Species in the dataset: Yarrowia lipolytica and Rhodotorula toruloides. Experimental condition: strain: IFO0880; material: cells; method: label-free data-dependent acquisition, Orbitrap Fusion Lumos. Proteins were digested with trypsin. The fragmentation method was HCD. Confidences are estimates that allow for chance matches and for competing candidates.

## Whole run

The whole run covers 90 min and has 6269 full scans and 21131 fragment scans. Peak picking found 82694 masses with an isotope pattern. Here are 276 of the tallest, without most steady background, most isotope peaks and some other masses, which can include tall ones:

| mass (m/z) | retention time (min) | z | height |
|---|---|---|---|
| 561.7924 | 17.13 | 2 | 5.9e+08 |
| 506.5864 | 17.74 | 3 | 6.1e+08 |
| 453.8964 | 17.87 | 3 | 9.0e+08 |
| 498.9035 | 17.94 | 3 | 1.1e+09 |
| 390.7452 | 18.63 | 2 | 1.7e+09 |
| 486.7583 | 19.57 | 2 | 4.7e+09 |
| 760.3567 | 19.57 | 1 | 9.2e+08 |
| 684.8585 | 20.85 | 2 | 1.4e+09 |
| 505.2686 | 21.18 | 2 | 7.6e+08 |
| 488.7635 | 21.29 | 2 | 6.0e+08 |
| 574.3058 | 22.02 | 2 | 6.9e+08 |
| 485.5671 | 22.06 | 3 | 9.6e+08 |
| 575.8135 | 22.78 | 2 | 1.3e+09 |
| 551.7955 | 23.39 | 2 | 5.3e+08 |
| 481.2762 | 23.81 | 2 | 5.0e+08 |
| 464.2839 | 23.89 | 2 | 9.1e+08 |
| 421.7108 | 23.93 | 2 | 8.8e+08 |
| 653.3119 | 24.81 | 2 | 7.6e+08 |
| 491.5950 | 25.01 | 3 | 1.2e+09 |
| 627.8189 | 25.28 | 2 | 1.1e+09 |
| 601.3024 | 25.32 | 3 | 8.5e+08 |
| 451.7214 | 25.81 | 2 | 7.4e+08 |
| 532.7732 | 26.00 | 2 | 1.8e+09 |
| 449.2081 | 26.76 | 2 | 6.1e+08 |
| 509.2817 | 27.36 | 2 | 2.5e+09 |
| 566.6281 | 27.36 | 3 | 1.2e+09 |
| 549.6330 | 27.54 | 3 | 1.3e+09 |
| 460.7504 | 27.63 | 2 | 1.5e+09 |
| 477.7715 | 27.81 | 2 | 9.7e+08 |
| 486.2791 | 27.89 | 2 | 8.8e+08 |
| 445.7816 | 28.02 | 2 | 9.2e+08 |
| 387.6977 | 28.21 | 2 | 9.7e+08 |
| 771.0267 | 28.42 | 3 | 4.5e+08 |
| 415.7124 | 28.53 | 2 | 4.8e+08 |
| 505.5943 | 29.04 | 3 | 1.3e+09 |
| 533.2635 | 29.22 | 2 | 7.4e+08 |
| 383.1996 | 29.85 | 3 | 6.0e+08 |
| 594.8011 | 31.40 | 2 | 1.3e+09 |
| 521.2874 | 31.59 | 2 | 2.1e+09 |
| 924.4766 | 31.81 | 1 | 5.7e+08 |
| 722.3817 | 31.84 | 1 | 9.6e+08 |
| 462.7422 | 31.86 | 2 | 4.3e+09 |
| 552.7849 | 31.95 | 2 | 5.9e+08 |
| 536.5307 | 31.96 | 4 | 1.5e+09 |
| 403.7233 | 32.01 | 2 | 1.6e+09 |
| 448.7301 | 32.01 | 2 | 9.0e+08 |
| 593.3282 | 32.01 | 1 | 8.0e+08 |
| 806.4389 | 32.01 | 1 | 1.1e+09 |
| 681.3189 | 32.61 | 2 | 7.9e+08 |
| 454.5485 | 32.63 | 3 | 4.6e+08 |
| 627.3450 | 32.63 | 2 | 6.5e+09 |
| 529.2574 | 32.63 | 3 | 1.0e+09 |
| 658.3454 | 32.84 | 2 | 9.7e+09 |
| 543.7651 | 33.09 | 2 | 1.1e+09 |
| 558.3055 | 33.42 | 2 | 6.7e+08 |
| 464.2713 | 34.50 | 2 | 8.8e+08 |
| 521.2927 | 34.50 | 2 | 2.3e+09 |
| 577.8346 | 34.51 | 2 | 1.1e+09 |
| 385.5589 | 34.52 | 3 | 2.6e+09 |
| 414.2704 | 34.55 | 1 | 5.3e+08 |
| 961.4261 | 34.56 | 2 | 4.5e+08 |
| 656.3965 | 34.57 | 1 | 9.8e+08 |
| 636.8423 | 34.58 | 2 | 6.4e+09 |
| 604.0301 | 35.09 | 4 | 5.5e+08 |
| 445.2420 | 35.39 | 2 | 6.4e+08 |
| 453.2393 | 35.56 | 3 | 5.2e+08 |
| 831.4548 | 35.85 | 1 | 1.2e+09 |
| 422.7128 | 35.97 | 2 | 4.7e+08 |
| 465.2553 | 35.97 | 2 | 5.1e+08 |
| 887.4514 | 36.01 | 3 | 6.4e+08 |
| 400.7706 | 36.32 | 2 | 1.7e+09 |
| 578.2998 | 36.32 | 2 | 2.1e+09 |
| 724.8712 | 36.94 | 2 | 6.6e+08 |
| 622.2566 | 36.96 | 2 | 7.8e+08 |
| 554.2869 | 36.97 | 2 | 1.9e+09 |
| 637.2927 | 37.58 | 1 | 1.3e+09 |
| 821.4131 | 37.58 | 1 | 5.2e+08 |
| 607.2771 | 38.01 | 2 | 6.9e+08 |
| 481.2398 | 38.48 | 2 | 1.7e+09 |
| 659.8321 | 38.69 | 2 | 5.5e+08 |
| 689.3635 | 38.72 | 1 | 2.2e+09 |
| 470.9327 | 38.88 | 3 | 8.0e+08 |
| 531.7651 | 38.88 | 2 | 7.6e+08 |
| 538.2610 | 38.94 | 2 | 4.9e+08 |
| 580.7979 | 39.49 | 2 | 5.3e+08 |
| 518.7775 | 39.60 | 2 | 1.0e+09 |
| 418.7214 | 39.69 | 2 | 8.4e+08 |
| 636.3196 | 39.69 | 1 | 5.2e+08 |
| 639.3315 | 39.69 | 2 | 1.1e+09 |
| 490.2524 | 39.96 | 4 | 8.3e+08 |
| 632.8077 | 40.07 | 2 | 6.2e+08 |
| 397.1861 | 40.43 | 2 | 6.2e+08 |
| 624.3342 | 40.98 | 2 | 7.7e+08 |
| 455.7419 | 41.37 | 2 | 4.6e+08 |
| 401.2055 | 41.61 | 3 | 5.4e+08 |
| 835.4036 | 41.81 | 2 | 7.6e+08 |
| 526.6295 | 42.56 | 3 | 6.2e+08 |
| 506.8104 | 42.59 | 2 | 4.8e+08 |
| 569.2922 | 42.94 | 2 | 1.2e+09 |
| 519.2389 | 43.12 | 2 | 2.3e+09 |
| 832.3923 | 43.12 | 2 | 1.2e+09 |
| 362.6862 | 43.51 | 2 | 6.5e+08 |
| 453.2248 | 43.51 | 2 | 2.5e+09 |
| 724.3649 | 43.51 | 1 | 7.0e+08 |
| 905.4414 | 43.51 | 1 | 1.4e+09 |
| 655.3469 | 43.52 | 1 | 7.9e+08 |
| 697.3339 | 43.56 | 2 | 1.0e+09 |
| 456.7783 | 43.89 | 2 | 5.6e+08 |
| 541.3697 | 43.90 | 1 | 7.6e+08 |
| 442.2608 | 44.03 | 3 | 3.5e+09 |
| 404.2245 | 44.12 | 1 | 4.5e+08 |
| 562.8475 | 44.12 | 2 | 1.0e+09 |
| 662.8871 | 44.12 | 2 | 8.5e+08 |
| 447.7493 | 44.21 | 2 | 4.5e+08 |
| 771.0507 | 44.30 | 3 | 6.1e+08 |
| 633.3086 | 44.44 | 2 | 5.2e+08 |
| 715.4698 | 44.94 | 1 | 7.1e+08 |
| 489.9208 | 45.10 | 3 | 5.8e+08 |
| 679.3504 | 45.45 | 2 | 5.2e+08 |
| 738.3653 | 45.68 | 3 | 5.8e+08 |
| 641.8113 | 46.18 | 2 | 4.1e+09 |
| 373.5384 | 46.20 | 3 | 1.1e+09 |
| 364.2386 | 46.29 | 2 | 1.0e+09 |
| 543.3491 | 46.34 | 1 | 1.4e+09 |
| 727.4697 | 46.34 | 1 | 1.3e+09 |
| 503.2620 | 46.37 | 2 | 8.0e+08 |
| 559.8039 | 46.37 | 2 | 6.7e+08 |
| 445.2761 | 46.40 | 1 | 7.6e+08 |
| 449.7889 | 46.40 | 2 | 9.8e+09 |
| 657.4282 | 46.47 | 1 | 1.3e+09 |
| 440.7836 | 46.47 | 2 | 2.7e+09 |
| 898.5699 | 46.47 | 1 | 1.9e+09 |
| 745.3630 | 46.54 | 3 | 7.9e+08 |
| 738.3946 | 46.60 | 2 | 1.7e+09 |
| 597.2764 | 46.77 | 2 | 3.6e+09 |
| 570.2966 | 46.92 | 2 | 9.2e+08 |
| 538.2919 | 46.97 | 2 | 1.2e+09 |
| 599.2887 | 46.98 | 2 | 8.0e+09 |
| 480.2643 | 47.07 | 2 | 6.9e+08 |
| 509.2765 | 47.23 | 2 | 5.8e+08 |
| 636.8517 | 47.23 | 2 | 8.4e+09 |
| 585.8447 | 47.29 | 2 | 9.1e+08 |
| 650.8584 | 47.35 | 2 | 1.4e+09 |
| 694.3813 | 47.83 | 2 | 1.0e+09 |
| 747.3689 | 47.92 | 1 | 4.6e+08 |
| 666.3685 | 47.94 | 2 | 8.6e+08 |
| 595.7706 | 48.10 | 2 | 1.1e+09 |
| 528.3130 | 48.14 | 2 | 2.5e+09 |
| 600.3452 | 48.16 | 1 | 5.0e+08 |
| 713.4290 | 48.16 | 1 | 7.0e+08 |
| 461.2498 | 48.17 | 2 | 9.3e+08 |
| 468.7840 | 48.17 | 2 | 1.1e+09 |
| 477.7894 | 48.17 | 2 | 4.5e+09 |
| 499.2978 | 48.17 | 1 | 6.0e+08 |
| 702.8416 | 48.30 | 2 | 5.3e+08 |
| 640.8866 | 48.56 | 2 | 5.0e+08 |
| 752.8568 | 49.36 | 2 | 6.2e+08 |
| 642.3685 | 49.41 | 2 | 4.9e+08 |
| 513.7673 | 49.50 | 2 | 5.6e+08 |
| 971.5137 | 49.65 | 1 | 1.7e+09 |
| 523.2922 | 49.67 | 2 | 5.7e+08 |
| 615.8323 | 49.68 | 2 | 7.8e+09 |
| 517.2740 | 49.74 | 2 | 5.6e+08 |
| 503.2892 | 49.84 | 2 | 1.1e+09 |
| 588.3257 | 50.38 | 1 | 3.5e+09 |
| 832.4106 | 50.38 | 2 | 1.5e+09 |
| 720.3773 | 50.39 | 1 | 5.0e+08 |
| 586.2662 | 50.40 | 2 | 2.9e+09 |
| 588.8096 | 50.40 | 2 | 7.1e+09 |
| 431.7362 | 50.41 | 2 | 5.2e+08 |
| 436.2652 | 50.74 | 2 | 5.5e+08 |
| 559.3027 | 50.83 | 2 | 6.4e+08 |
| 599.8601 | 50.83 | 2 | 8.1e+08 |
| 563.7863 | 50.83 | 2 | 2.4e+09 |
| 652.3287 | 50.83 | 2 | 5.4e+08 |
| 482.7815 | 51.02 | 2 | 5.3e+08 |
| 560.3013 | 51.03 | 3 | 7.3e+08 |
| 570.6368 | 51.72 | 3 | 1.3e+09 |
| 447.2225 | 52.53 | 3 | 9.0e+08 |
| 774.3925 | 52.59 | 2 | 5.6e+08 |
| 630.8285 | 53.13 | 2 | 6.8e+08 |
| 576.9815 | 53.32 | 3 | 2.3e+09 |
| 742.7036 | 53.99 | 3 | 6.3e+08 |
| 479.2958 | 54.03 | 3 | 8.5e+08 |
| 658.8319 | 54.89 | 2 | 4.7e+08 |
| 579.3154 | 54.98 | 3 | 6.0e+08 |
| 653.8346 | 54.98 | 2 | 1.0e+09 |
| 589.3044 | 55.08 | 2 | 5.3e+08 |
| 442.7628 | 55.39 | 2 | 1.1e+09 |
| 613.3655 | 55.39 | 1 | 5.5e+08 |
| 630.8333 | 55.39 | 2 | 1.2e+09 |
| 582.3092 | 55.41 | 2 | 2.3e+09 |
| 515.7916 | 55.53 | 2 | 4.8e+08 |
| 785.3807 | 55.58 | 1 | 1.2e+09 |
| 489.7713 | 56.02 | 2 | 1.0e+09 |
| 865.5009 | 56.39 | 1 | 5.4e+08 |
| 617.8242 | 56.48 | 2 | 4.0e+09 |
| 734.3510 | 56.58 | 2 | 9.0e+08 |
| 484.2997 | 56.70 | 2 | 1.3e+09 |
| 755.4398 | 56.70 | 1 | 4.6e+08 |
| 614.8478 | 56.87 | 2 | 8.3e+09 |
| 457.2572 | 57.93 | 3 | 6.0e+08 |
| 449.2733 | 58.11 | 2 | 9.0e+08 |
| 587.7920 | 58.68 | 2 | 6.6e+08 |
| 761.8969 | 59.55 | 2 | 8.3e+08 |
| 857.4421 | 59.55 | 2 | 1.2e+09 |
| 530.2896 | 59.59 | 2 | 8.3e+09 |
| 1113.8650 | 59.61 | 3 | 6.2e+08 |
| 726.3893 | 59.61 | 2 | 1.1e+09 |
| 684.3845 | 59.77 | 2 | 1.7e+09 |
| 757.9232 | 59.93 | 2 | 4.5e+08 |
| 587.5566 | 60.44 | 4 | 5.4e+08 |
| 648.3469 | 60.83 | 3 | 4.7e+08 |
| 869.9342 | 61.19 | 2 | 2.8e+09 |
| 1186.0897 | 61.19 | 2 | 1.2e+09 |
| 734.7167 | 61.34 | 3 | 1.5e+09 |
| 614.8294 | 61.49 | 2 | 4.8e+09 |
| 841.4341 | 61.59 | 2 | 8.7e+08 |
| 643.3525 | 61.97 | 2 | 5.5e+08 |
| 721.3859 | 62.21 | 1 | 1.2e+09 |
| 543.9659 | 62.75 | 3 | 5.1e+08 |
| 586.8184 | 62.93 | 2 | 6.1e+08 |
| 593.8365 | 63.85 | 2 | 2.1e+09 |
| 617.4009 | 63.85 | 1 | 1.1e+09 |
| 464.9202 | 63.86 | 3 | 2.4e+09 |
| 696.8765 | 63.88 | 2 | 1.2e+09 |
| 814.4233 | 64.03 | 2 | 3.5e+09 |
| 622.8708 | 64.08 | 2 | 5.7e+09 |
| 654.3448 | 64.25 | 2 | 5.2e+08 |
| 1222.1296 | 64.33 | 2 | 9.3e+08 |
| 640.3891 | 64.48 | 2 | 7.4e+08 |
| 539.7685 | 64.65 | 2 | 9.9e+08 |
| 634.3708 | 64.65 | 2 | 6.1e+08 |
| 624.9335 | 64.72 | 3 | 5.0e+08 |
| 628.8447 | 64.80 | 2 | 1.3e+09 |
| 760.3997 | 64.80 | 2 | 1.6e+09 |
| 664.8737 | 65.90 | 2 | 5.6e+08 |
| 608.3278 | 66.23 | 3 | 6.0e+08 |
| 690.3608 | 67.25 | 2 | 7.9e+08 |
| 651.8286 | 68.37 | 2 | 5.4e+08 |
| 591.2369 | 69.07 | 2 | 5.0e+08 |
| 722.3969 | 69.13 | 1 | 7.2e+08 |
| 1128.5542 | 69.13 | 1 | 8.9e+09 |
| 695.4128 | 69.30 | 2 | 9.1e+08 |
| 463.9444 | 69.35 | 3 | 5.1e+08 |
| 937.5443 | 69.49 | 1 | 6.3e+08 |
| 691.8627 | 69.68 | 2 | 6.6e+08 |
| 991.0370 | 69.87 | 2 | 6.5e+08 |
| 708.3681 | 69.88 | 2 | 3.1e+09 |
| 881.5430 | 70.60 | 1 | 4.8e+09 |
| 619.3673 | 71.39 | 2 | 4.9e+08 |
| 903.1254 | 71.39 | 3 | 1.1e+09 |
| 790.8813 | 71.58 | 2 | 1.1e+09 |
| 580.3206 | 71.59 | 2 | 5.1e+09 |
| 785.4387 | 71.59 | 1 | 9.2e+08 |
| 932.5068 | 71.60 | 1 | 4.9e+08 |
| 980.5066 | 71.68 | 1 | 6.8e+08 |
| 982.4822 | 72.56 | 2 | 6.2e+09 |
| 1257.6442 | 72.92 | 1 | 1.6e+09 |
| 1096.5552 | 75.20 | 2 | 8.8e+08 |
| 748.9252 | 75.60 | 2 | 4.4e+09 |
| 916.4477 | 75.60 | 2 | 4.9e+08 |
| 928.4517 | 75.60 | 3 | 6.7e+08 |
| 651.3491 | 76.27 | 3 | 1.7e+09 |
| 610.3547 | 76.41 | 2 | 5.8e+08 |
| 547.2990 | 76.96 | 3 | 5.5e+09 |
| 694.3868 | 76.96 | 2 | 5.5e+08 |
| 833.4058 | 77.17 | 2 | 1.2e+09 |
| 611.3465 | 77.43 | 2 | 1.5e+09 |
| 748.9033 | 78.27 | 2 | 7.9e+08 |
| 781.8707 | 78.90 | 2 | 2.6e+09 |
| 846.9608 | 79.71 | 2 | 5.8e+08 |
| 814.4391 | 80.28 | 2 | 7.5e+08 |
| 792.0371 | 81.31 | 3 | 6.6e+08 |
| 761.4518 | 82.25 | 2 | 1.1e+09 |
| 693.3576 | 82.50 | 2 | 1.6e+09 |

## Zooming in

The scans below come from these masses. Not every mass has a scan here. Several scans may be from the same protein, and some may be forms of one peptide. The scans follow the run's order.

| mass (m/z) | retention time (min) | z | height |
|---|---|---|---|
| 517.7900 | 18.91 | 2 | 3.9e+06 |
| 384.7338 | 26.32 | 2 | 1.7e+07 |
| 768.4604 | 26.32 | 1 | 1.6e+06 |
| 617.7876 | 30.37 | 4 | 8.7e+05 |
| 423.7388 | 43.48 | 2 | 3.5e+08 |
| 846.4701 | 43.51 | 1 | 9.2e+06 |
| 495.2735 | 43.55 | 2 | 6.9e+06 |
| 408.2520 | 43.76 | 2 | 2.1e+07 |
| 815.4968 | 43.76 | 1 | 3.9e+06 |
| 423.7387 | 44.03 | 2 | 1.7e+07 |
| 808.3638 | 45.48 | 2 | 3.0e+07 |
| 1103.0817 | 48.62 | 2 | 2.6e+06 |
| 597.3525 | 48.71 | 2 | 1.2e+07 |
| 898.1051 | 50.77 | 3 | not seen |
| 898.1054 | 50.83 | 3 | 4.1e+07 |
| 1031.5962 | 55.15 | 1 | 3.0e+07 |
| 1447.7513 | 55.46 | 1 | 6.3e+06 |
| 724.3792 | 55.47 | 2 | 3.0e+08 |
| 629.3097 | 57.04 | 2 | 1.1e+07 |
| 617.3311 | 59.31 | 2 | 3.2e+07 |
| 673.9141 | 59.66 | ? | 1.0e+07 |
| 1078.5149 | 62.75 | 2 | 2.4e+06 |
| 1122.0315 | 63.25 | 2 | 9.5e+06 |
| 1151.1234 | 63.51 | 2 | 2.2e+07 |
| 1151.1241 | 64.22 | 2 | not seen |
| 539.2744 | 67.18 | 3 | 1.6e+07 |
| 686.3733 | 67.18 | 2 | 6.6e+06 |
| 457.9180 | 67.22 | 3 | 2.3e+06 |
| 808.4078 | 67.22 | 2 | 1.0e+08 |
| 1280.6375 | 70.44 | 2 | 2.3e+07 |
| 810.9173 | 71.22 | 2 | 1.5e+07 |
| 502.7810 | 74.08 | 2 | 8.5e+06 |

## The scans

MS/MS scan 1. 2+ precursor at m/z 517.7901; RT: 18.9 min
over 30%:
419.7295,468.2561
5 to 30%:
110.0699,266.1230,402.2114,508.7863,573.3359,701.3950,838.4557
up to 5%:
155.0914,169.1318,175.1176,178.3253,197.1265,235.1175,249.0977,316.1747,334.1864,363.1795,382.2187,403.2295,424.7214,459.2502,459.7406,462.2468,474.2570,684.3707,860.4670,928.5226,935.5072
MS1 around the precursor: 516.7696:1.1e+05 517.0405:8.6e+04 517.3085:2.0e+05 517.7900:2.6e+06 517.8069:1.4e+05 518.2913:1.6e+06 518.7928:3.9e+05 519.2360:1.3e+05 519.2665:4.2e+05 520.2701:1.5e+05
Potential peptides:
  VPHQGIVER | 0.99
Ion assignments: y1 (175.1176); y3 (403.2295); y5 (573.3359); y6 (701.3950); y7 (838.4557); y7^2 (419.7295); y8 (935.5072); y8^2 (468.2561); b2 (197.1265); b3 (334.1864); b4 (462.2468); b8 (860.4670); y6-17 (684.3707); y8-18^2 (459.2502); y8-17^2 (459.7406); b3-18 (316.1747); a2 (169.1318); precursor-18^2 (508.7863); int. PH (235.1175); int. HQ (266.1230); int. PHQ (363.1795); H immonium (110.0699)

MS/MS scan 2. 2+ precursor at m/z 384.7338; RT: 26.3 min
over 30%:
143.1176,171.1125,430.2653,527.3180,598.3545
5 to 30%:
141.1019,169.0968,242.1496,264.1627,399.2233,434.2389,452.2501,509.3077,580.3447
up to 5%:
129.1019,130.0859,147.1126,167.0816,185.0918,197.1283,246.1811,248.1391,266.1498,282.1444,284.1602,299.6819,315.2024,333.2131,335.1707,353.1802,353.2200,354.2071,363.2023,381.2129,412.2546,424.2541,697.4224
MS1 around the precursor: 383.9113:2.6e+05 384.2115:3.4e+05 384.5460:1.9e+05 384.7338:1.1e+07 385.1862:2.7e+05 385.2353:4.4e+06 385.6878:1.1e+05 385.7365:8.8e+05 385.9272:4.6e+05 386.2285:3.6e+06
Potential peptides:
  AVAPPSVK | 0.99
Ion assignments: y1 (147.1126); y2 (246.1811); y3 (333.2131); y4 (430.2653); y5 (527.3180); y5^2 (264.1627); y6 (598.3545); y6^2 (299.6819); y7 (697.4224); b2 (171.1125); b3 (242.1496); y1-18 (129.1019); y1-17 (130.0859); y3-18 (315.2024); y4-18 (412.2546); y5-18 (509.3077); y6-18 (580.3447); a2 (143.1176); int. AP-28 (141.1019); int. PS-18 (167.0816); int. AP (169.0968); int. PS (185.0918); int. APP (266.1498); int. PPS (282.1444); int. PSV (284.1602); int. APPS (353.1802); int. PPSV (381.2129)

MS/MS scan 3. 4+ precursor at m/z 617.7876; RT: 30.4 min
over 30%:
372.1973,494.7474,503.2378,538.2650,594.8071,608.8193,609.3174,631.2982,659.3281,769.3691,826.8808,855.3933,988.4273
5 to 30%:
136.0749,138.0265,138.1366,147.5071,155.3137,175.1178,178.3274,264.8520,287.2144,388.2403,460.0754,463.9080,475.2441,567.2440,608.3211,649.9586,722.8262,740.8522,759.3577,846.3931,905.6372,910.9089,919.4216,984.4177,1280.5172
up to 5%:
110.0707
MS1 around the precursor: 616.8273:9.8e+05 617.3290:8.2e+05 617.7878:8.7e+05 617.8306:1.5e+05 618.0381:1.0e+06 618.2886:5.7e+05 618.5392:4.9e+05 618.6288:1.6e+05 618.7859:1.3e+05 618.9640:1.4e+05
Potential peptides:
  RGSAMQQGDGYELSGGSGGVADGRR | 0.99
Ion assignments: y1 (175.1178); y3 (388.2403); y11^2 (494.7474); y12^2 (538.2650); y13^2 (594.8071); y14^2 (659.3281); y15^2 (740.8522); y16^2 (769.3691); y17^2 (826.8808); y18^2 (855.3933); y19^2 (919.4216); b4 (372.1973); b5 (503.2378); b6 (631.2982); b7 (759.3577); b10 (988.4273); b12 (1280.5172); y18-18^2 (846.3931); y19-17^2 (910.9089); b11-18^2 (567.2440); a5 (475.2441); Y immonium (136.0749)

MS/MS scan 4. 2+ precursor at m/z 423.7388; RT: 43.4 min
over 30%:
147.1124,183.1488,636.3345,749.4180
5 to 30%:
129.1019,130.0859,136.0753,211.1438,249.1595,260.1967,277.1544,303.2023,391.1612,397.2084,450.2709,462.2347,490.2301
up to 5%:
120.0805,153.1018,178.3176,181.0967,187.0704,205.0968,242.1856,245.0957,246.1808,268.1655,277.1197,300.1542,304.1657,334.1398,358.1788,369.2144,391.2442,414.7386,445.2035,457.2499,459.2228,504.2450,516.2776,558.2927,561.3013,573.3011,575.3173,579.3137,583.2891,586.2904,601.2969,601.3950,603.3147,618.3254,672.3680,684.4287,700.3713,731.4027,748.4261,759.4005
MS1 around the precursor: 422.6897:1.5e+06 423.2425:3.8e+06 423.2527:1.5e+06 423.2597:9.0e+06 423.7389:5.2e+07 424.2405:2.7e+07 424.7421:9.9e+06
Potential peptides:
  PLGEFGVK | 0.99
Ion assignments: y1 (147.1124); y2 (246.1808); y3 (303.2023); y4 (450.2709); y5 (579.3137); y6 (636.3345); y7 (749.4180); b2 (211.1438); b3 (268.1655); b4 (397.2084); b6 (601.2969); b7 (700.3713); y1-18 (129.1019); y1-17 (130.0859); y5-18 (561.3013); y6-18 (618.3254); y7-18 (731.4027); b6-18 (583.2891); a2 (183.1488); a4 (369.2144); a6 (573.3011); a7 (672.3680); precursor-18^2 (414.7386); int. GE (187.0704); int. FG (205.0968); int. EF (277.1197); int. LGE (300.1542); int. FGV (304.1657); int. GEF (334.1398); int. GEFG (391.1612); F immonium (120.0805)

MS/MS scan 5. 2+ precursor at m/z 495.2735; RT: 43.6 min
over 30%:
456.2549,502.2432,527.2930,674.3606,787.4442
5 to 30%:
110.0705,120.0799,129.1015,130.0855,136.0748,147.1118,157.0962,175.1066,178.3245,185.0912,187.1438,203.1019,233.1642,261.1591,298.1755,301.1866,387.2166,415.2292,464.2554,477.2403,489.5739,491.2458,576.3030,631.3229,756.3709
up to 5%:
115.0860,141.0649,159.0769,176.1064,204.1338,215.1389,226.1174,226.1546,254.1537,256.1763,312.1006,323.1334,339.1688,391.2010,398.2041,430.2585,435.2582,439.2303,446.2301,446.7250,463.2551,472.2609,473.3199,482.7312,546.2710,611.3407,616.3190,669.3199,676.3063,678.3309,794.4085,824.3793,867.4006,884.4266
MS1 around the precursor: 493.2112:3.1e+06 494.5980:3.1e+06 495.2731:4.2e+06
Potential peptides:
  TTLFAPRPS | 0.99
Ion assignments: y4 (456.2549); y5 (527.2930); y6 (674.3606); b2 (203.1019); b4 (463.2551); b7 (787.4442); y4-17 (439.2303); b2-18 (185.0912); b3-18 (298.1755); a2 (175.1066); a4 (435.2582); int. TL-28 (187.1438); int. TL (215.1389); int. LF-28 (233.1642); int. LF (261.1591); F immonium (120.0799)

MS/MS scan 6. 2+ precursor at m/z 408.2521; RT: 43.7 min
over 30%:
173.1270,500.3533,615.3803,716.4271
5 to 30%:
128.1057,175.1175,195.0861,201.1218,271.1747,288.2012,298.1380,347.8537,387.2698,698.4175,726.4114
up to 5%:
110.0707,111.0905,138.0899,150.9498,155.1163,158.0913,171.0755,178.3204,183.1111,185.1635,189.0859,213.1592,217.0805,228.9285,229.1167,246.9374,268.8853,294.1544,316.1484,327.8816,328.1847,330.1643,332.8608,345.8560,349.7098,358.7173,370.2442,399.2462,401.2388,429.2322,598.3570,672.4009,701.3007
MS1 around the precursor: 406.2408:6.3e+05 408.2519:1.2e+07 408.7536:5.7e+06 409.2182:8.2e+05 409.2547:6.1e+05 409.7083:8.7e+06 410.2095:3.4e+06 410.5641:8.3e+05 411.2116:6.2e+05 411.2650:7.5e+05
Potential peptides:
  VTDLVLR | 0.99
Ion assignments: y1 (175.1175); y2 (288.2012); y3 (387.2698); y4 (500.3533); y5 (615.3803); y6 (716.4271); y6^2 (358.7173); b2 (201.1218); b3 (316.1484); b4 (429.2322); y1-17 (158.0913); y2-17 (271.1747); y3-17 (370.2442); y5-17 (598.3570); y6-18 (698.4175); y6-18^2 (349.7098); b2-18 (183.1111); b3-18 (298.1380); a2 (173.1270); a4 (401.2388); precursor-18^2 (399.2462); int. LV-28 (185.1635); int. TD-28 (189.0859); int. LV (213.1592); int. TD (217.0805); int. DL (229.1167); int. DLV (328.1847); int. TDL (330.1643)

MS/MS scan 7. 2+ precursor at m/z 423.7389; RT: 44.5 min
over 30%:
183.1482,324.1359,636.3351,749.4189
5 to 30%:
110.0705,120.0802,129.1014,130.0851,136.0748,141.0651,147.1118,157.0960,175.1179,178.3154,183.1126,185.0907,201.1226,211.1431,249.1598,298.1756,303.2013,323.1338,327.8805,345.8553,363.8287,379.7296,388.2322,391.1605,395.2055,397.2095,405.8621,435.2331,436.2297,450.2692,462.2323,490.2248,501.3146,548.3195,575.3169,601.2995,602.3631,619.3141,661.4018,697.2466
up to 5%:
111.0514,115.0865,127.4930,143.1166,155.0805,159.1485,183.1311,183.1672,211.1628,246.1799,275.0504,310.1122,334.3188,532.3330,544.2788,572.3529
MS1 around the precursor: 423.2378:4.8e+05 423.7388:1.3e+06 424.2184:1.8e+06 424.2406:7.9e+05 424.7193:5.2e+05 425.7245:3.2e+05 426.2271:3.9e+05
Same precursor as scan 4. The peaks in common include scan 4's b4, b6, y1, y2, y3, y4, y6 and y7.
Potential peptides:
  PLGEFGVK | 0.99
Ion assignments: y1 (147.1118); y2 (246.1799); y3 (303.2013); y4 (450.2692); y6 (636.3351); y7 (749.4189); b2 (211.1431); b4 (397.2095); b5 (544.2788); b6 (601.2995); y1-18 (129.1014); y1-17 (130.0851); y6-17 (619.3141); a2 (183.1482); int. GV (157.0960); int. GEFG (391.1605); F immonium (120.0802)

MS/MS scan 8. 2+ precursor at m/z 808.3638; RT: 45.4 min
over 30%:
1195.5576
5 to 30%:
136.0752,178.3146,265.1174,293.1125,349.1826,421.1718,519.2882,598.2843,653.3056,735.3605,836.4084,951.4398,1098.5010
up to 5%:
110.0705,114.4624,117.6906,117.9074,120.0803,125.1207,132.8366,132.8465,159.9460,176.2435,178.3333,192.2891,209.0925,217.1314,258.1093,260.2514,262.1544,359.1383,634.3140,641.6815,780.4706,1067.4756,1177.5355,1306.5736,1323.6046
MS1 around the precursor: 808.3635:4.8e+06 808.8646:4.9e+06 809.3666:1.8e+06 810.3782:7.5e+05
Potential peptides:
  YEQPFDTTDAVSSR | 0.99
Ion assignments: y2 (262.1544); y3 (349.1826); y5 (519.2882); y6 (634.3140); y7 (735.3605); y8 (836.4084); y9 (951.4398); y10 (1098.5010); y11 (1195.5576); y11^2 (598.2843); y12 (1323.6046); b2 (293.1125); b3 (421.1718); y11-18 (1177.5355); y12-18^2 (653.3056); a2 (265.1174); int. EQ (258.1093); F immonium (120.0803); Y immonium (136.0752)

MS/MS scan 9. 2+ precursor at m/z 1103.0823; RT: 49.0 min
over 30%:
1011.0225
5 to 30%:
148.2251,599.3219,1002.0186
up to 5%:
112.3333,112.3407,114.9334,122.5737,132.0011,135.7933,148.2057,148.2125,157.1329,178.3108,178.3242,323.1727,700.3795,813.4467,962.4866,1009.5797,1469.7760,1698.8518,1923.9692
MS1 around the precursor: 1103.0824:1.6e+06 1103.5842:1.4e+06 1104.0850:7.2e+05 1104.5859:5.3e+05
Potential peptides:
  ALPPQTGAGGGTSTPVLTPAQQR | 0.90
Ion assignments: y5 (599.3219); y6 (700.3795); y7 (813.4467); y9 (1009.5797); y15 (1469.7760); y18 (1698.8518); y20 (1923.9692); y20^2 (962.4866); y21^2 (1011.0225); y21-18^2 (1002.0186); a2 (157.1329)

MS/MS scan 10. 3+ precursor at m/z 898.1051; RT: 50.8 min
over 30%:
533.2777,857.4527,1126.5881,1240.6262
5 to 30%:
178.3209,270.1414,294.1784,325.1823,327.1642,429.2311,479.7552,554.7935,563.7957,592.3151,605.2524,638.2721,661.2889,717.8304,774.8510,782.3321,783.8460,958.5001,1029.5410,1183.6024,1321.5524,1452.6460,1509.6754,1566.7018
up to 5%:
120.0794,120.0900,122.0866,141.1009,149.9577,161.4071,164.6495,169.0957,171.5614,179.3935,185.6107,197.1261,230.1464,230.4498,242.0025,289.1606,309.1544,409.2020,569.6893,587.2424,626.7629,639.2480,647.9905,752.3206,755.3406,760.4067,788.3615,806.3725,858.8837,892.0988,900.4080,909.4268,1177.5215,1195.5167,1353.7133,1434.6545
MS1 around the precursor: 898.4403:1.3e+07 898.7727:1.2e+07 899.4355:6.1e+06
Potential peptides:
  SSGSQPHTPTGSAGSLGGPATPVQPFGGR | 0.90
Ion assignments: y3 (289.1606); y5 (533.2777); y7 (760.4067); y8 (857.4527); y8^2 (429.2311); y9 (958.5001); y9^2 (479.7552); y10 (1029.5410); y11 (1126.5881); y11^2 (563.7957); y12 (1183.6024); y12^2 (592.3151); y13 (1240.6262); y14 (1353.7133); b8 (782.3321); b13 (1195.5167); b14^2 (626.7629); b16 (1452.6460); b17 (1509.6754); b17^2 (755.3406); b18 (1566.7018); b18^2 (783.8460); y11-18^2 (554.7935); b13-18 (1177.5215); b15-18 (1321.5524); b15-18^2 (661.2889); b16-18 (1434.6545); b16-18^2 (717.8304); b18-18^2 (774.8510); b20-18^2 (858.8837); b21-18^2 (909.4268); precursor-18^3 (892.0988); int. PA-28 (141.1009); int. PA (169.0957); int. PV (197.1261); int. PAT (270.1414); int. PVQ (325.1823); int. GPAT (327.1642); F immonium (120.0794)

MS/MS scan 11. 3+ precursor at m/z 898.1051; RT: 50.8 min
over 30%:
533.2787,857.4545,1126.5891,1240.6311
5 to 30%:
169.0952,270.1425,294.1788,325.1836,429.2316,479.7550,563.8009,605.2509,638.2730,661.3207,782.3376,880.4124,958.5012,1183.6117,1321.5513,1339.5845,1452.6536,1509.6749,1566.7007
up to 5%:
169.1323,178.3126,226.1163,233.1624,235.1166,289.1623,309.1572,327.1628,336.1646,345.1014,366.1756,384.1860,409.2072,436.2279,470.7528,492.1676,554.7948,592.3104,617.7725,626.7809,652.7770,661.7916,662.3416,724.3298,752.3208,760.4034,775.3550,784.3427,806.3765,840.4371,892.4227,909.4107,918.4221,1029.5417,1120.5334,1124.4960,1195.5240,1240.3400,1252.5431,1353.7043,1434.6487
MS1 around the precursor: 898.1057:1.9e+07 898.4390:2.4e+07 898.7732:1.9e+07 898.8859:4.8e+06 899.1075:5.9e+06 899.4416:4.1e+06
The same precursor as scan 10 and at about the same time. Recurring here: scan 10's y9^2, y10, y11, y11^2, y12, y12^2, y13 and y14.
Potential peptides:
  SSGSQPHTPTGSAGSLGGPATPVQPFGGR | 0.99
Ion assignments: y3 (289.1623); y4 (436.2279); y5 (533.2787); y7 (760.4034); y8 (857.4545); y8^2 (429.2316); y9 (958.5012); y9^2 (479.7550); y10 (1029.5417); y11 (1126.5891); y11^2 (563.8009); y12 (1183.6117); y12^2 (592.3104); y13 (1240.6311); y14 (1353.7043); b8 (782.3376); b12 (1124.4960); b13 (1195.5240); b14 (1252.5431); b14^2 (626.7809); b15 (1339.5845); b16 (1452.6536); b17 (1509.6749); b18 (1566.7007); b21^2 (918.4221); y8-17 (840.4371); y9-18^2 (470.7528); y11-18^2 (554.7948); b14-18^2 (617.7725); b16-18 (1434.6487); b21-18^2 (909.4107); b25-17^2 (1120.5334); precursor-17^3 (892.4227); int. PA (169.0952); int. QP (226.1163); int. PH (235.1166); int. PAT (270.1425); int. PVQ (325.1836); int. GPAT (327.1628); int. PHT (336.1646)

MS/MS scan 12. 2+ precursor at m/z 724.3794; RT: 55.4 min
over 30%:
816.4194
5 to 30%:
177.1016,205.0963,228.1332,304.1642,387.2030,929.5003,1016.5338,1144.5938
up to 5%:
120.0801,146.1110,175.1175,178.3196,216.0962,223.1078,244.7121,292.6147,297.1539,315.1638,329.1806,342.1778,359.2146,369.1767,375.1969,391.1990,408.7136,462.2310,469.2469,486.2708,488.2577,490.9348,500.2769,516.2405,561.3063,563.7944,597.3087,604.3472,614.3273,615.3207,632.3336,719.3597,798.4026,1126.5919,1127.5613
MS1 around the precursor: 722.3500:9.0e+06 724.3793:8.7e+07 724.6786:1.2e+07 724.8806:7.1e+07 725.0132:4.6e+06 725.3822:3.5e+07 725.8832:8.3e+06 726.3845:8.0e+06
Potential peptides:
  GFVQSLPGTVSAER | 0.99
Ion assignments: y1 (175.1175); y3 (375.1969); y4 (462.2310); y5 (561.3063); y7 (719.3597); y8 (816.4194); y8^2 (408.7136); y9 (929.5003); y10 (1016.5338); b2 (205.0963); b3 (304.1642); b6 (632.3336); b12 (1144.5938); y8-18 (798.4026); y11-18^2 (563.7944); b6-18 (614.3273); b6-17 (615.3207); b12-18 (1126.5919); b12-17 (1127.5613); a2 (177.1016); int. QS (216.0962); int. VQ (228.1332); int. VQS-18 (297.1539); int. VQS (315.1638); int. QSL (329.1806); F immonium (120.0801)

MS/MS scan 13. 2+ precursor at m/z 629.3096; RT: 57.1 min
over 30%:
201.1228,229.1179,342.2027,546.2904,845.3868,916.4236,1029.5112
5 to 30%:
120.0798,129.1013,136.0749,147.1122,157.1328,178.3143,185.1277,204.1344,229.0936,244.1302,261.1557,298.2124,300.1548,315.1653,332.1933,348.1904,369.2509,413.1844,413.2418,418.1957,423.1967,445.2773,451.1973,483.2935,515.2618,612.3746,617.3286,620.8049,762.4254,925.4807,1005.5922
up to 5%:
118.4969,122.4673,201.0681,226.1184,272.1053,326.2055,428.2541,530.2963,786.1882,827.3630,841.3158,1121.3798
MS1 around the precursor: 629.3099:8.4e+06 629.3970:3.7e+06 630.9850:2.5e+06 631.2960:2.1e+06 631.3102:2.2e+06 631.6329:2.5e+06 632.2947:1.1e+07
Potential peptides:
  DILAC(nem)APTGSGK | 0.90
  DLIAC(nem)APTGSGK | 0.05
Ion assignments, assuming the first: y1 (147.1122); y2 (204.1344); y4 (348.1904); y6 (546.2904); y7 (617.3286); y8 (845.3868); y8^2 (423.1967); y9 (916.4236); y10 (1029.5112); y10^2 (515.2618); b2 (229.1179); b3 (342.2027); b4 (413.2418); y1-18 (129.1013); y8-18 (827.3630); a2 (201.1228); precursor-17^2 (620.8049); int. LA-28 (157.1328); int. LA (185.1277); int. ILA (298.2124); int. LAC(nem) (413.1844)

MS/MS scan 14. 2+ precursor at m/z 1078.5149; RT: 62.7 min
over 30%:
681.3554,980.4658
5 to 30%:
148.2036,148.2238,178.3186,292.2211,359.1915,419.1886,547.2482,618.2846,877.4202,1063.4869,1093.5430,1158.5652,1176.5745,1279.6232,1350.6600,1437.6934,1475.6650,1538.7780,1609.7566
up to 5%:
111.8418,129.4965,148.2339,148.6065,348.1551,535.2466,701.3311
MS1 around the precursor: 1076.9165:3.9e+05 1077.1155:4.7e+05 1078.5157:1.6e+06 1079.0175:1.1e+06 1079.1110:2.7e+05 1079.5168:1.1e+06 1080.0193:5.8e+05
Potential peptides:
  PSYAQATSAWLPSDPPQPDK | 0.99
Ion assignments: y3 (359.1915); y6 (681.3554); y9 (980.4658); y10 (1093.5430); y11 (1279.6232); y12 (1350.6600); y13 (1437.6934); y15 (1609.7566); b3 (348.1551); b4 (419.1886); b5 (547.2482); b6 (618.2846); b10 (1063.4869); b11 (1176.5745); b14 (1475.6650); b7-18 (701.3311); b11-18 (1158.5652); int. PPQPD (535.2466)

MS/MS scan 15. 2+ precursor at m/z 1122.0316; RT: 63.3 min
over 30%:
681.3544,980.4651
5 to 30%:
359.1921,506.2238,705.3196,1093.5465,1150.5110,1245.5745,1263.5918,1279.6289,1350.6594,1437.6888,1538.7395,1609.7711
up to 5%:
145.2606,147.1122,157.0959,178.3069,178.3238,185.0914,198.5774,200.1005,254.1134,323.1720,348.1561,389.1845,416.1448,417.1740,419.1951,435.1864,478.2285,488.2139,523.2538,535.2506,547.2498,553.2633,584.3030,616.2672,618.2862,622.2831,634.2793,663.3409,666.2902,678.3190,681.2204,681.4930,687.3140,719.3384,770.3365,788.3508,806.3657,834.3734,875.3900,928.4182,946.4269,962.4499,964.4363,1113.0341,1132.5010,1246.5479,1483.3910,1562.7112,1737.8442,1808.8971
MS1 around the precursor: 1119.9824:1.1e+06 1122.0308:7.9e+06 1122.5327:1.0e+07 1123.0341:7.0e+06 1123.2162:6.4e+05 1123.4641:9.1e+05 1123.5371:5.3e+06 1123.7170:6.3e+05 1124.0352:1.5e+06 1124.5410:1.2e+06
Relative to scan 14, this peptide measures about 87.03 Da heavier. The peaks in common include that scan's y3, y6, y9, y10, y11, y12, y13 and y15. Moved by the same mass: that scan's b3 to 435.1864 (b4 here), b4 to 506.2238 (b5 here), b5 to 634.2793 (b6 here), b6 to 705.3196 (b7 here), b10 to 1150.5110 (b11 here).
Potential peptides:
  SPSYAQATSAWLPSDPPQPDK | 0.99
Ion assignments: y1 (147.1122); y3 (359.1921); y5 (584.3030); y6 (681.3544); y9 (980.4651); y10 (1093.5465); y11 (1279.6289); y12 (1350.6594); y13 (1437.6888); y14 (1538.7395); y15 (1609.7711); y16 (1737.8442); y17 (1808.8971); b2 (185.0914); b4 (435.1864); b5 (506.2238); b6 (634.2793); b7 (705.3196); b8 (806.3657); b10 (964.4363); b11 (1150.5110); b12 (1263.5918); b15 (1562.7112); y6-18 (663.3409); y9-18 (962.4499); b3-18 (254.1134); b4-18 (417.1740); b5-18 (488.2139); b6-18 (616.2672); b7-18 (687.3140); b8-18 (788.3508); b9-18 (875.3900); b10-18 (946.4269); b11-18 (1132.5010); b12-18 (1245.5745); a2 (157.0959); a5 (478.2285); precursor-18^2 (1113.0341); int. AQ (200.1005); int. PPQ (323.1720); int. PSY (348.1561); int. PPQPD (535.2506); int. PSYAQ (547.2498); int. PSYAQA (618.2862); int. PSDPPQ (622.2831)

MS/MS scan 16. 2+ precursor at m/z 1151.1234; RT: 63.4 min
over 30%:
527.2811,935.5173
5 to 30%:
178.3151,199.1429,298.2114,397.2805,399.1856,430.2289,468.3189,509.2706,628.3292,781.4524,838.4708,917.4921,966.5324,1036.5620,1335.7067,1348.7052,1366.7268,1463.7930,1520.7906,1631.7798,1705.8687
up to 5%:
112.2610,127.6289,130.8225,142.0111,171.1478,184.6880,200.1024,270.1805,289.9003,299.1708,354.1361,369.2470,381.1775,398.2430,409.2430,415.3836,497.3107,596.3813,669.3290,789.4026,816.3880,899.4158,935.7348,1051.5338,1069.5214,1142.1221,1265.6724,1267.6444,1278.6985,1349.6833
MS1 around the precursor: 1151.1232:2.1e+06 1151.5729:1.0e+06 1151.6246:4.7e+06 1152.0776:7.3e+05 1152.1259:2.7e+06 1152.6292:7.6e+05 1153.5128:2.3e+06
Potential peptides:
  VVVVAQGQGQGELTPPLTPPGEK | 0.99
Ion assignments: y4 (430.2289); y5 (527.2811); y6 (628.3292); y9 (935.5173); y10 (1036.5620); y12 (1278.6985); y13 (1335.7067); y15 (1520.7906); y17 (1705.8687); b2 (199.1429); b3 (298.2114); b4 (397.2805); b5 (468.3189); b6 (596.3813); b8 (781.4524); b9 (838.4708); b10 (966.5324); b13 (1265.6724); b14 (1366.7268); b15 (1463.7930); y5-18 (509.2706); b14-18 (1348.7052); b14-17 (1349.6833); a2 (171.1478); precursor-18^2 (1142.1221); int. AQ (200.1024); int. VVA (270.1805); int. VAQ (299.1708); int. VVVA (369.2470); int. PPGE (381.1775); int. LTPP (409.2430)

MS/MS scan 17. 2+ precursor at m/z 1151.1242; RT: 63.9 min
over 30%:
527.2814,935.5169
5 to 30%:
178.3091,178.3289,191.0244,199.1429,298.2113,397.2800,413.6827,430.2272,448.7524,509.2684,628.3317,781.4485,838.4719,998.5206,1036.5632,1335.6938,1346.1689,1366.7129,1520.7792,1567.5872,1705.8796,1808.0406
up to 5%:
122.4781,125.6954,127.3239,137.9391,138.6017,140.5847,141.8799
The same precursor as scan 16. Recurring here: scan 16's y4, y5, y6, y9, y10, y13, y15 and y17.
Potential peptides:
  VVVVAQGQGQGELTPPLTPPGEK | 0.99
Ion assignments: y4 (430.2272); y5 (527.2814); y6 (628.3317); y9 (935.5169); y10 (1036.5632); y13 (1335.6938); y15 (1520.7792); y17 (1705.8796); b2 (199.1429); b3 (298.2113); b4 (397.2800); b8 (781.4485); b9 (838.4719); b14 (1366.7129); y5-18 (509.2684)

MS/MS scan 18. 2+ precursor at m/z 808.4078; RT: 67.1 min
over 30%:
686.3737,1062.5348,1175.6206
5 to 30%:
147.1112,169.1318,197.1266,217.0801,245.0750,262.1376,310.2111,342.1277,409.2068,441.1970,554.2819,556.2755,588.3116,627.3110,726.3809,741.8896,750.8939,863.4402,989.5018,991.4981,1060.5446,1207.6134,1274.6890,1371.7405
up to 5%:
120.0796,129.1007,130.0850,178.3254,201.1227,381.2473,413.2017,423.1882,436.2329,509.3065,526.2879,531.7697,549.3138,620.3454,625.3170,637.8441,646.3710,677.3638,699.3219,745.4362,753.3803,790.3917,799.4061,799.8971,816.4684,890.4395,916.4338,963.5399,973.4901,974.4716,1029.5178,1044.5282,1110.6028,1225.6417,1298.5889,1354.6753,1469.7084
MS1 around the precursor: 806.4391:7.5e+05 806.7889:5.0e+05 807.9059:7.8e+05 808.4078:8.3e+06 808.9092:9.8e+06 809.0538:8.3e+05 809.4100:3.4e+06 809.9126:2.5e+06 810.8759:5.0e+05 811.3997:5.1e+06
Potential peptides:
  DEPVLAQHVAFFDK | 0.99
Ion assignments: y1 (147.1112); y2 (262.1376); y3 (409.2068); y4 (556.2755); y5 (627.3110); y6 (726.3809); y7 (863.4402); y8 (991.4981); y9 (1062.5348); y9^2 (531.7697); y10 (1175.6206); y10^2 (588.3116); y11 (1274.6890); y11^2 (637.8441); y12 (1371.7405); y12^2 (686.3737); y13^2 (750.8939); b2 (245.0750); b3 (342.1277); b4 (441.1970); b5 (554.2819); b6 (625.3170); b7 (753.3803); b8 (890.4395); b9 (989.5018); b10 (1060.5446); b11 (1207.6134); b12 (1354.6753); b13 (1469.7084); y1-18 (129.1007); y1-17 (130.0850); y8-18 (973.4901); y8-17 (974.4716); y9-18 (1044.5282); y12-18^2 (677.3638); y13-18^2 (741.8896); b4-18 (423.1882); a2 (217.0801); a4 (413.2017); a5 (526.2879); precursor-18^2 (799.4061); precursor-17^2 (799.8971); int. PV-28 (169.1318); int. PV (197.1266); int. PVL (310.2111); int. PVLA (381.2473); int. AQHV (436.2329); int. PVLAQ (509.3065); F immonium (120.0796)

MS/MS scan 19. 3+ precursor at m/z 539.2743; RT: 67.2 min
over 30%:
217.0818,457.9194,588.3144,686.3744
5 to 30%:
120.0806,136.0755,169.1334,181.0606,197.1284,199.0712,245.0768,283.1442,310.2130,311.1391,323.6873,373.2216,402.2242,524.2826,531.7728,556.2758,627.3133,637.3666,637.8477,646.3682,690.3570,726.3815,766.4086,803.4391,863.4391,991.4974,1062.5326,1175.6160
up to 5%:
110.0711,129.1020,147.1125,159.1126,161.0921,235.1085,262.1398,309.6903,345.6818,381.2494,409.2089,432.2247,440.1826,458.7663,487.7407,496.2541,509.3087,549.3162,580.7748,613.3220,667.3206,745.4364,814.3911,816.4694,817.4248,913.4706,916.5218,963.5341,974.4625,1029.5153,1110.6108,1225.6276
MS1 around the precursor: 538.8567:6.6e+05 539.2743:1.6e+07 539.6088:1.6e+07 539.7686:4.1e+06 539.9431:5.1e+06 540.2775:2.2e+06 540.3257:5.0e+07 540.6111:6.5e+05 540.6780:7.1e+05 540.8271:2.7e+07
The same neutral mass as scan 18, at another charge and at about the same time. The peaks in common include scan 18's y7, y8, y9, y9^2, y10, y10^2, y11^2 and y12^2.
Potential peptides:
  DEPVLAQHVAFFDK | 0.99
Ion assignments: y1 (147.1125); y2 (262.1398); y3 (409.2089); y4 (556.2758); y5 (627.3133); y6 (726.3815); y7 (863.4391); y7^2 (432.2247); y8 (991.4974); y8^2 (496.2541); y9 (1062.5326); y9^2 (531.7728); y10 (1175.6160); y10^2 (588.3144); y11^2 (637.8477); y12^2 (686.3744); y12^3 (457.9194); b2 (245.0768); y1-18 (129.1020); y8-17^2 (487.7407); a2 (217.0818); int. PV-28 (169.1334); int. PV (197.1284); int. PVL (310.2130); int. PVLA (381.2494); int. PVLAQ (509.3087); int. PVLAQH (646.3682); H immonium (110.0711); F immonium (120.0806)
Likely co-fragmented peptide: YFEIFTTR (2+, m/z 538.77): b2 (311.1391); b3 (440.1826); y4 (524.2826); y5 (637.3666); y6 (766.4086)

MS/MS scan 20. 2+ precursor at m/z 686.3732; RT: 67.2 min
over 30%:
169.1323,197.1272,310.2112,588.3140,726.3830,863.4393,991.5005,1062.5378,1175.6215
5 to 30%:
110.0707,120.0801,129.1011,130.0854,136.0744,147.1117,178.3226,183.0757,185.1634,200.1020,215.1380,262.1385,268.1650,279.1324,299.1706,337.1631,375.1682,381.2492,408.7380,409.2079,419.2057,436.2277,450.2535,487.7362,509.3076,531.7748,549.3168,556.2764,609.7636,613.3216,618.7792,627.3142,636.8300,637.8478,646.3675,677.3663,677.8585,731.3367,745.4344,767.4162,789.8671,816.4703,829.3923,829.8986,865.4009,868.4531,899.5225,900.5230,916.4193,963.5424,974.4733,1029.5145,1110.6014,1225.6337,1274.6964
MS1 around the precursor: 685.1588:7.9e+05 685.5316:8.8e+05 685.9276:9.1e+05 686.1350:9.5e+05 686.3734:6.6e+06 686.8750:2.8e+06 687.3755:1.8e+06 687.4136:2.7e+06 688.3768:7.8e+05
Compared with scan 18, the neutral mass is about 244.07 Da lighter. Recurring here: that scan's y7, y8, y9, y9^2, y10, y10^2, y11 and y11^2. Shifted by that mass: that scan's b4 to 197.1272 (b2 here), b5 to 310.2112 (b3 here), b6 to 381.2492 (b4 here), b7 to 509.3076 (b5 here), b8 to 646.3675 (b6 here).
Potential peptides:
  PVLAQHVAFFDK | 0.99
Ion assignments: y1 (147.1117); y2 (262.1385); y3 (409.2079); y4 (556.2764); y5 (627.3142); y6 (726.3830); y7 (863.4393); y8 (991.5005); y9 (1062.5378); y9^2 (531.7748); y10 (1175.6215); y10^2 (588.3140); y11 (1274.6964); y11^2 (637.8478); b2 (197.1272); b3 (310.2112); b4 (381.2492); b5 (509.3076); b6 (646.3675); b7 (745.4344); b8 (816.4703); b8^2 (408.7380); b9 (963.5424); b10 (1110.6014); b11 (1225.6337); b11^2 (613.3216); y1-18 (129.1011); y1-17 (130.0854); y8-17 (974.4733); y8-17^2 (487.7362); a2 (169.1323); precursor-18^2 (677.3663); precursor-17^2 (677.8585); int. AQ (200.1020); int. AQH (337.1631); int. AQHV (436.2277); H immonium (110.0707); F immonium (120.0801)

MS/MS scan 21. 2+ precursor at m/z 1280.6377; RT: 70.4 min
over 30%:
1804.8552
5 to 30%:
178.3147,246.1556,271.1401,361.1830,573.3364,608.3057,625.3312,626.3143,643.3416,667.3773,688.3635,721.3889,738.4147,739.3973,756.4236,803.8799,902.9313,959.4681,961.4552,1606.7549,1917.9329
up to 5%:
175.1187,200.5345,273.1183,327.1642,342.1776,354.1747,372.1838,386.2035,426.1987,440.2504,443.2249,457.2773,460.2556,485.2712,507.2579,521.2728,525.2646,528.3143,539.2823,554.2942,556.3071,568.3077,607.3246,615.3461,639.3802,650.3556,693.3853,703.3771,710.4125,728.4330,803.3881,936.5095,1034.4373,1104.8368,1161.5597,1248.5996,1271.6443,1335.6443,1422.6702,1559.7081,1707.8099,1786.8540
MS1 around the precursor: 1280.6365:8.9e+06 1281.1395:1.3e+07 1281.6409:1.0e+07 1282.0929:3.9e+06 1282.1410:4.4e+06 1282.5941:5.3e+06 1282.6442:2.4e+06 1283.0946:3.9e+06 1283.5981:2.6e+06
Potential peptides:
  ITNGVASLPTPSSSSSLSADDLVDAR | 0.99
Ion assignments: y1 (175.1187); y2 (246.1556); y3 (361.1830); y4 (460.2556); y5 (573.3364); y6 (688.3635); y7 (803.3881); y9 (961.4552); y12 (1248.5996); y13 (1335.6443); y14 (1422.6702); y16 (1606.7549); y16^2 (803.8799); y17 (1707.8099); y18 (1804.8552); y18^2 (902.9313); y19 (1917.9329); y19^2 (959.4681); b4 (386.2035); b5 (485.2712); b6 (556.3071); b7 (643.3416); b8 (756.4236); y4-17 (443.2249); y18-18 (1786.8540); b6-17 (539.2823); b7-18 (625.3312); b7-17 (626.3143); b8-18 (738.4147); b8-17 (739.3973); b10-18 (936.5095); a5 (457.2773); a6 (528.3143); a7 (615.3461); a8 (728.4330); precursor-18^2 (1271.6443); int. NGV (271.1401); int. TNG (273.1183); int. NGVA (342.1776)

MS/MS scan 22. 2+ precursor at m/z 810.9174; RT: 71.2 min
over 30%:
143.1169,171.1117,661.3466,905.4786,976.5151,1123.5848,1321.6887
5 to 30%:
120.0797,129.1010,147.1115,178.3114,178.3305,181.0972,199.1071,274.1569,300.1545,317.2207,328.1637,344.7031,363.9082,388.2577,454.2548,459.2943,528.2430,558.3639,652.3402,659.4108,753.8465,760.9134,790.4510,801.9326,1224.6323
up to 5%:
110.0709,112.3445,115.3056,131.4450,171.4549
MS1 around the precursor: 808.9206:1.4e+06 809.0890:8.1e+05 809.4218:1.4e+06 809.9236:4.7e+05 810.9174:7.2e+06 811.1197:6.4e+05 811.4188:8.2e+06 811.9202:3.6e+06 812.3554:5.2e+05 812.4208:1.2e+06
Potential peptides:
  AVEPTFADMTVAAAVK | 0.99
Ion assignments: y1 (147.1115); y3 (317.2207); y4 (388.2577); y5 (459.2943); y6 (558.3639); y7 (659.4108); y8 (790.4510); y9 (905.4786); y10 (976.5151); y11 (1123.5848); y12 (1224.6323); y13 (1321.6887); y13^2 (661.3466); b2 (171.1117); b3 (300.1545); y1-18 (129.1010); y13-18^2 (652.3402); a2 (143.1169); int. PT-18 (181.0972); int. PT (199.1071); F immonium (120.0797)

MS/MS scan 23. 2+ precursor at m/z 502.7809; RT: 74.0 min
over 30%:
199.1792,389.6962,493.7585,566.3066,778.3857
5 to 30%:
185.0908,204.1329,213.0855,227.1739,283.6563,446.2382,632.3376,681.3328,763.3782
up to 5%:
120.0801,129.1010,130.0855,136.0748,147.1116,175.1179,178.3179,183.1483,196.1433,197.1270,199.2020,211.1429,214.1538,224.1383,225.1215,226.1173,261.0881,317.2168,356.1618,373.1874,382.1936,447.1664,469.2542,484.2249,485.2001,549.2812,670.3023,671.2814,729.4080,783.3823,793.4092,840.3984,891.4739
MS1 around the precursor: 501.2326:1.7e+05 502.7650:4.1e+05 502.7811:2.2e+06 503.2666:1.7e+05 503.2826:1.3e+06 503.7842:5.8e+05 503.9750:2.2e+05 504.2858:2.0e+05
Potential peptides:
  ILPDPFFR | 0.65
  LLPDPFFR | 0.35
Ion assignments, assuming the first: y1 (175.1179); y3 (469.2542); y4 (566.3066); y4^2 (283.6563); y5 (681.3328); y6 (778.3857); y6^2 (389.6962); y7 (891.4739); y7^2 (446.2382); b2 (227.1739); y4-17 (549.2812); a2 (199.1792); int. LP-28 (183.1483); int. PD-28 (185.0908); int. LP (211.1429); int. PD (213.0855); F immonium (120.0801)

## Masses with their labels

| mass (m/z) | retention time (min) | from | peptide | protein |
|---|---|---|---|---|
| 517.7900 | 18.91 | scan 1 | VPHQGIVER | Pterin-binding domain-containing protein (A0A2T0ABI3) |
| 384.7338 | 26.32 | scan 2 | AVAPPSVK | Threonine dehydratase (A0A0K3C5L0) |
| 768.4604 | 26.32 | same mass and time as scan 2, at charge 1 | AVAPPSVK | Threonine dehydratase (A0A0K3C5L0) |
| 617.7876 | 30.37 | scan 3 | RGSAMQQGDGYELSGGSGGVADGRR | Sodium/hydrogen exchanger (A0A0K3CNS7) |
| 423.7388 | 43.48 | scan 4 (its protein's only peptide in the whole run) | PLGEFGVK | 3-oxo-5-alpha-steroid 4-dehydrogenase-domain containing protein (A0A2T0A633) (rests on one peptide) |
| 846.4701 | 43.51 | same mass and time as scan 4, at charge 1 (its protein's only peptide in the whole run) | PLGEFGVK | 3-oxo-5-alpha-steroid 4-dehydrogenase-domain containing protein (A0A2T0A633) (rests on one peptide) |
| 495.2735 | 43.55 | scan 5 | TTLFAPRPS | Proteophosphoglycan ppg4 (A0A0K3C8R8) |
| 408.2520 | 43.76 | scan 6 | VTDLVLR | Pterin-binding domain-containing protein (A0A2T0ABI3) |
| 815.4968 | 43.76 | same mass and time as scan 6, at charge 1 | VTDLVLR | Pterin-binding domain-containing protein (A0A2T0ABI3) |
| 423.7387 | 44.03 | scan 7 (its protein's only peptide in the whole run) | PLGEFGVK | 3-oxo-5-alpha-steroid 4-dehydrogenase-domain containing protein (A0A2T0A633) (rests on one peptide) |
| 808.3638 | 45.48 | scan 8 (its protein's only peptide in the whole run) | YEQPFDTTDAVSSR | Uncharacterized protein (A0A2T0A763) (rests on one peptide) |
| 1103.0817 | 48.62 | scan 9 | ALPPQTGAGGGTSTPVLTPAQQR | Threonine dehydratase (A0A0K3C5L0) |
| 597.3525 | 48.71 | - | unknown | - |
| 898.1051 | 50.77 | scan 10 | SSGSQPHTPTGSAGSLGGPATPVQPFGGR | Sodium/hydrogen exchanger (A0A0K3CNS7) |
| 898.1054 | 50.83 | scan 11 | SSGSQPHTPTGSAGSLGGPATPVQPFGGR | Sodium/hydrogen exchanger (A0A0K3CNS7) |
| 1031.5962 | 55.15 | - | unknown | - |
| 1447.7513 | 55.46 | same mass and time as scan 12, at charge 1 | GFVQSLPGTVSAER | BY PROTMAP: gi|472582824|gb|EMS20495.1| protein of caleosin family [Rhodosporidium toruloides NP11] gi|647402081|emb|CDR48389.1| RHTO0S17e02586g1_1 [Rhodosporidium toruloides] (A0A0K3CL38) |
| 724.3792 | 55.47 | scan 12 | GFVQSLPGTVSAER | BY PROTMAP: gi|472582824|gb|EMS20495.1| protein of caleosin family [Rhodosporidium toruloides NP11] gi|647402081|emb|CDR48389.1| RHTO0S17e02586g1_1 [Rhodosporidium toruloides] (A0A0K3CL38) |
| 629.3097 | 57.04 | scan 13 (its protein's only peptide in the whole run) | DILAC(nem)APTGSGK | RNA helicase (A0A0K3CPJ3) (rests on one peptide) |
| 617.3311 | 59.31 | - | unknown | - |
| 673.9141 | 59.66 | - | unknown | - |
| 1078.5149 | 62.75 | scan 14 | PSYAQATSAWLPSDPPQPDK | BY PROTMAP: gi|472582824|gb|EMS20495.1| protein of caleosin family [Rhodosporidium toruloides NP11] gi|647402081|emb|CDR48389.1| RHTO0S17e02586g1_1 [Rhodosporidium toruloides] (A0A0K3CL38) |
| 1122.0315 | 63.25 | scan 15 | SPSYAQATSAWLPSDPPQPDK | BY PROTMAP: gi|472582824|gb|EMS20495.1| protein of caleosin family [Rhodosporidium toruloides NP11] gi|647402081|emb|CDR48389.1| RHTO0S17e02586g1_1 [Rhodosporidium toruloides] (A0A0K3CL38) |
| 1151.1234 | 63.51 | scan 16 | VVVVAQGQGQGELTPPLTPPGEK | BY PROTMAP: gi|472582824|gb|EMS20495.1| protein of caleosin family [Rhodosporidium toruloides NP11] gi|647402081|emb|CDR48389.1| RHTO0S17e02586g1_1 [Rhodosporidium toruloides] (A0A0K3CL38) |
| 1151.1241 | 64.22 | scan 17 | VVVVAQGQGQGELTPPLTPPGEK | BY PROTMAP: gi|472582824|gb|EMS20495.1| protein of caleosin family [Rhodosporidium toruloides NP11] gi|647402081|emb|CDR48389.1| RHTO0S17e02586g1_1 [Rhodosporidium toruloides] (A0A0K3CL38) |
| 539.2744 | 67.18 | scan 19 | DEPVLAQHVAFFDK | BY PROTMAP: gi|472582824|gb|EMS20495.1| protein of caleosin family [Rhodosporidium toruloides NP11] gi|647402081|emb|CDR48389.1| RHTO0S17e02586g1_1 [Rhodosporidium toruloides] (A0A0K3CL38) |
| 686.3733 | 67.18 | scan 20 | PVLAQHVAFFDK | BY PROTMAP: gi|472582824|gb|EMS20495.1| protein of caleosin family [Rhodosporidium toruloides NP11] gi|647402081|emb|CDR48389.1| RHTO0S17e02586g1_1 [Rhodosporidium toruloides] (A0A0K3CL38) |
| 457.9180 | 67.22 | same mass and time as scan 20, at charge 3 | PVLAQHVAFFDK | BY PROTMAP: gi|472582824|gb|EMS20495.1| protein of caleosin family [Rhodosporidium toruloides NP11] gi|647402081|emb|CDR48389.1| RHTO0S17e02586g1_1 [Rhodosporidium toruloides] (A0A0K3CL38) |
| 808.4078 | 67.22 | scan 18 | DEPVLAQHVAFFDK | BY PROTMAP: gi|472582824|gb|EMS20495.1| protein of caleosin family [Rhodosporidium toruloides NP11] gi|647402081|emb|CDR48389.1| RHTO0S17e02586g1_1 [Rhodosporidium toruloides] (A0A0K3CL38) |
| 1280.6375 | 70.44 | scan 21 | ITNGVASLPTPSSSSSLSADDLVDAR | Threonine dehydratase (A0A0K3C5L0) |
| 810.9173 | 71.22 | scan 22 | AVEPTFADMTVAAAVK | Proteophosphoglycan ppg4 (A0A0K3C8R8) |
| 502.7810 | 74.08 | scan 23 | ILPDPFFR (I or L uncertain) | BY PROTMAP: gi|472582824|gb|EMS20495.1| protein of caleosin family [Rhodosporidium toruloides NP11] gi|647402081|emb|CDR48389.1| RHTO0S17e02586g1_1 [Rhodosporidium toruloides] (A0A0K3CL38) |

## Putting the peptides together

- Scans 1 and 6: 2 peptides of Pterin-binding domain-containing protein (AAT19DRAFT_14377, A0A2T0ABI3). These scans cover residues 9-15 and 454-462 of its 808 residues.
- Scans 2, 9 and 21: 3 peptides of Threonine dehydratase (FGENESH: predicted gene_2.4, A0A0K3C5L0). These scans cover residues 23-48, 276-283 and 471-493 of its 628 residues.
- Scans 3, 10 and 11: 2 peptides of Sodium/hydrogen exchanger (FGENESH: predicted gene_13.28, A0A0K3CNS7). These scans cover residues 720-773 of its 773 residues.
- Scans 5 and 22: 2 peptides of Proteophosphoglycan ppg4 (FGENESH: predicted gene_1.741, A0A0K3C8R8). These scans cover residues 543-551 and 841-856 of its 1307 residues.
- Scans 12, 14, 15, 16, 17, 18, 19, 20 and 23: 7 peptides of BY PROTMAP: gi|472582824|gb|EMS20495.1| protein of caleosin family [Rhodosporidium toruloides NP11] gi|647402081|emb|CDR48389.1| RHTO0S17e02586g1_1 [Rhodosporidium toruloides] (FGENESH: predicted gene_13.45, A0A0K3CL38). These scans cover residues 2-22, 50-72, 102-115, 156-169 and 214-221 of its 376 residues.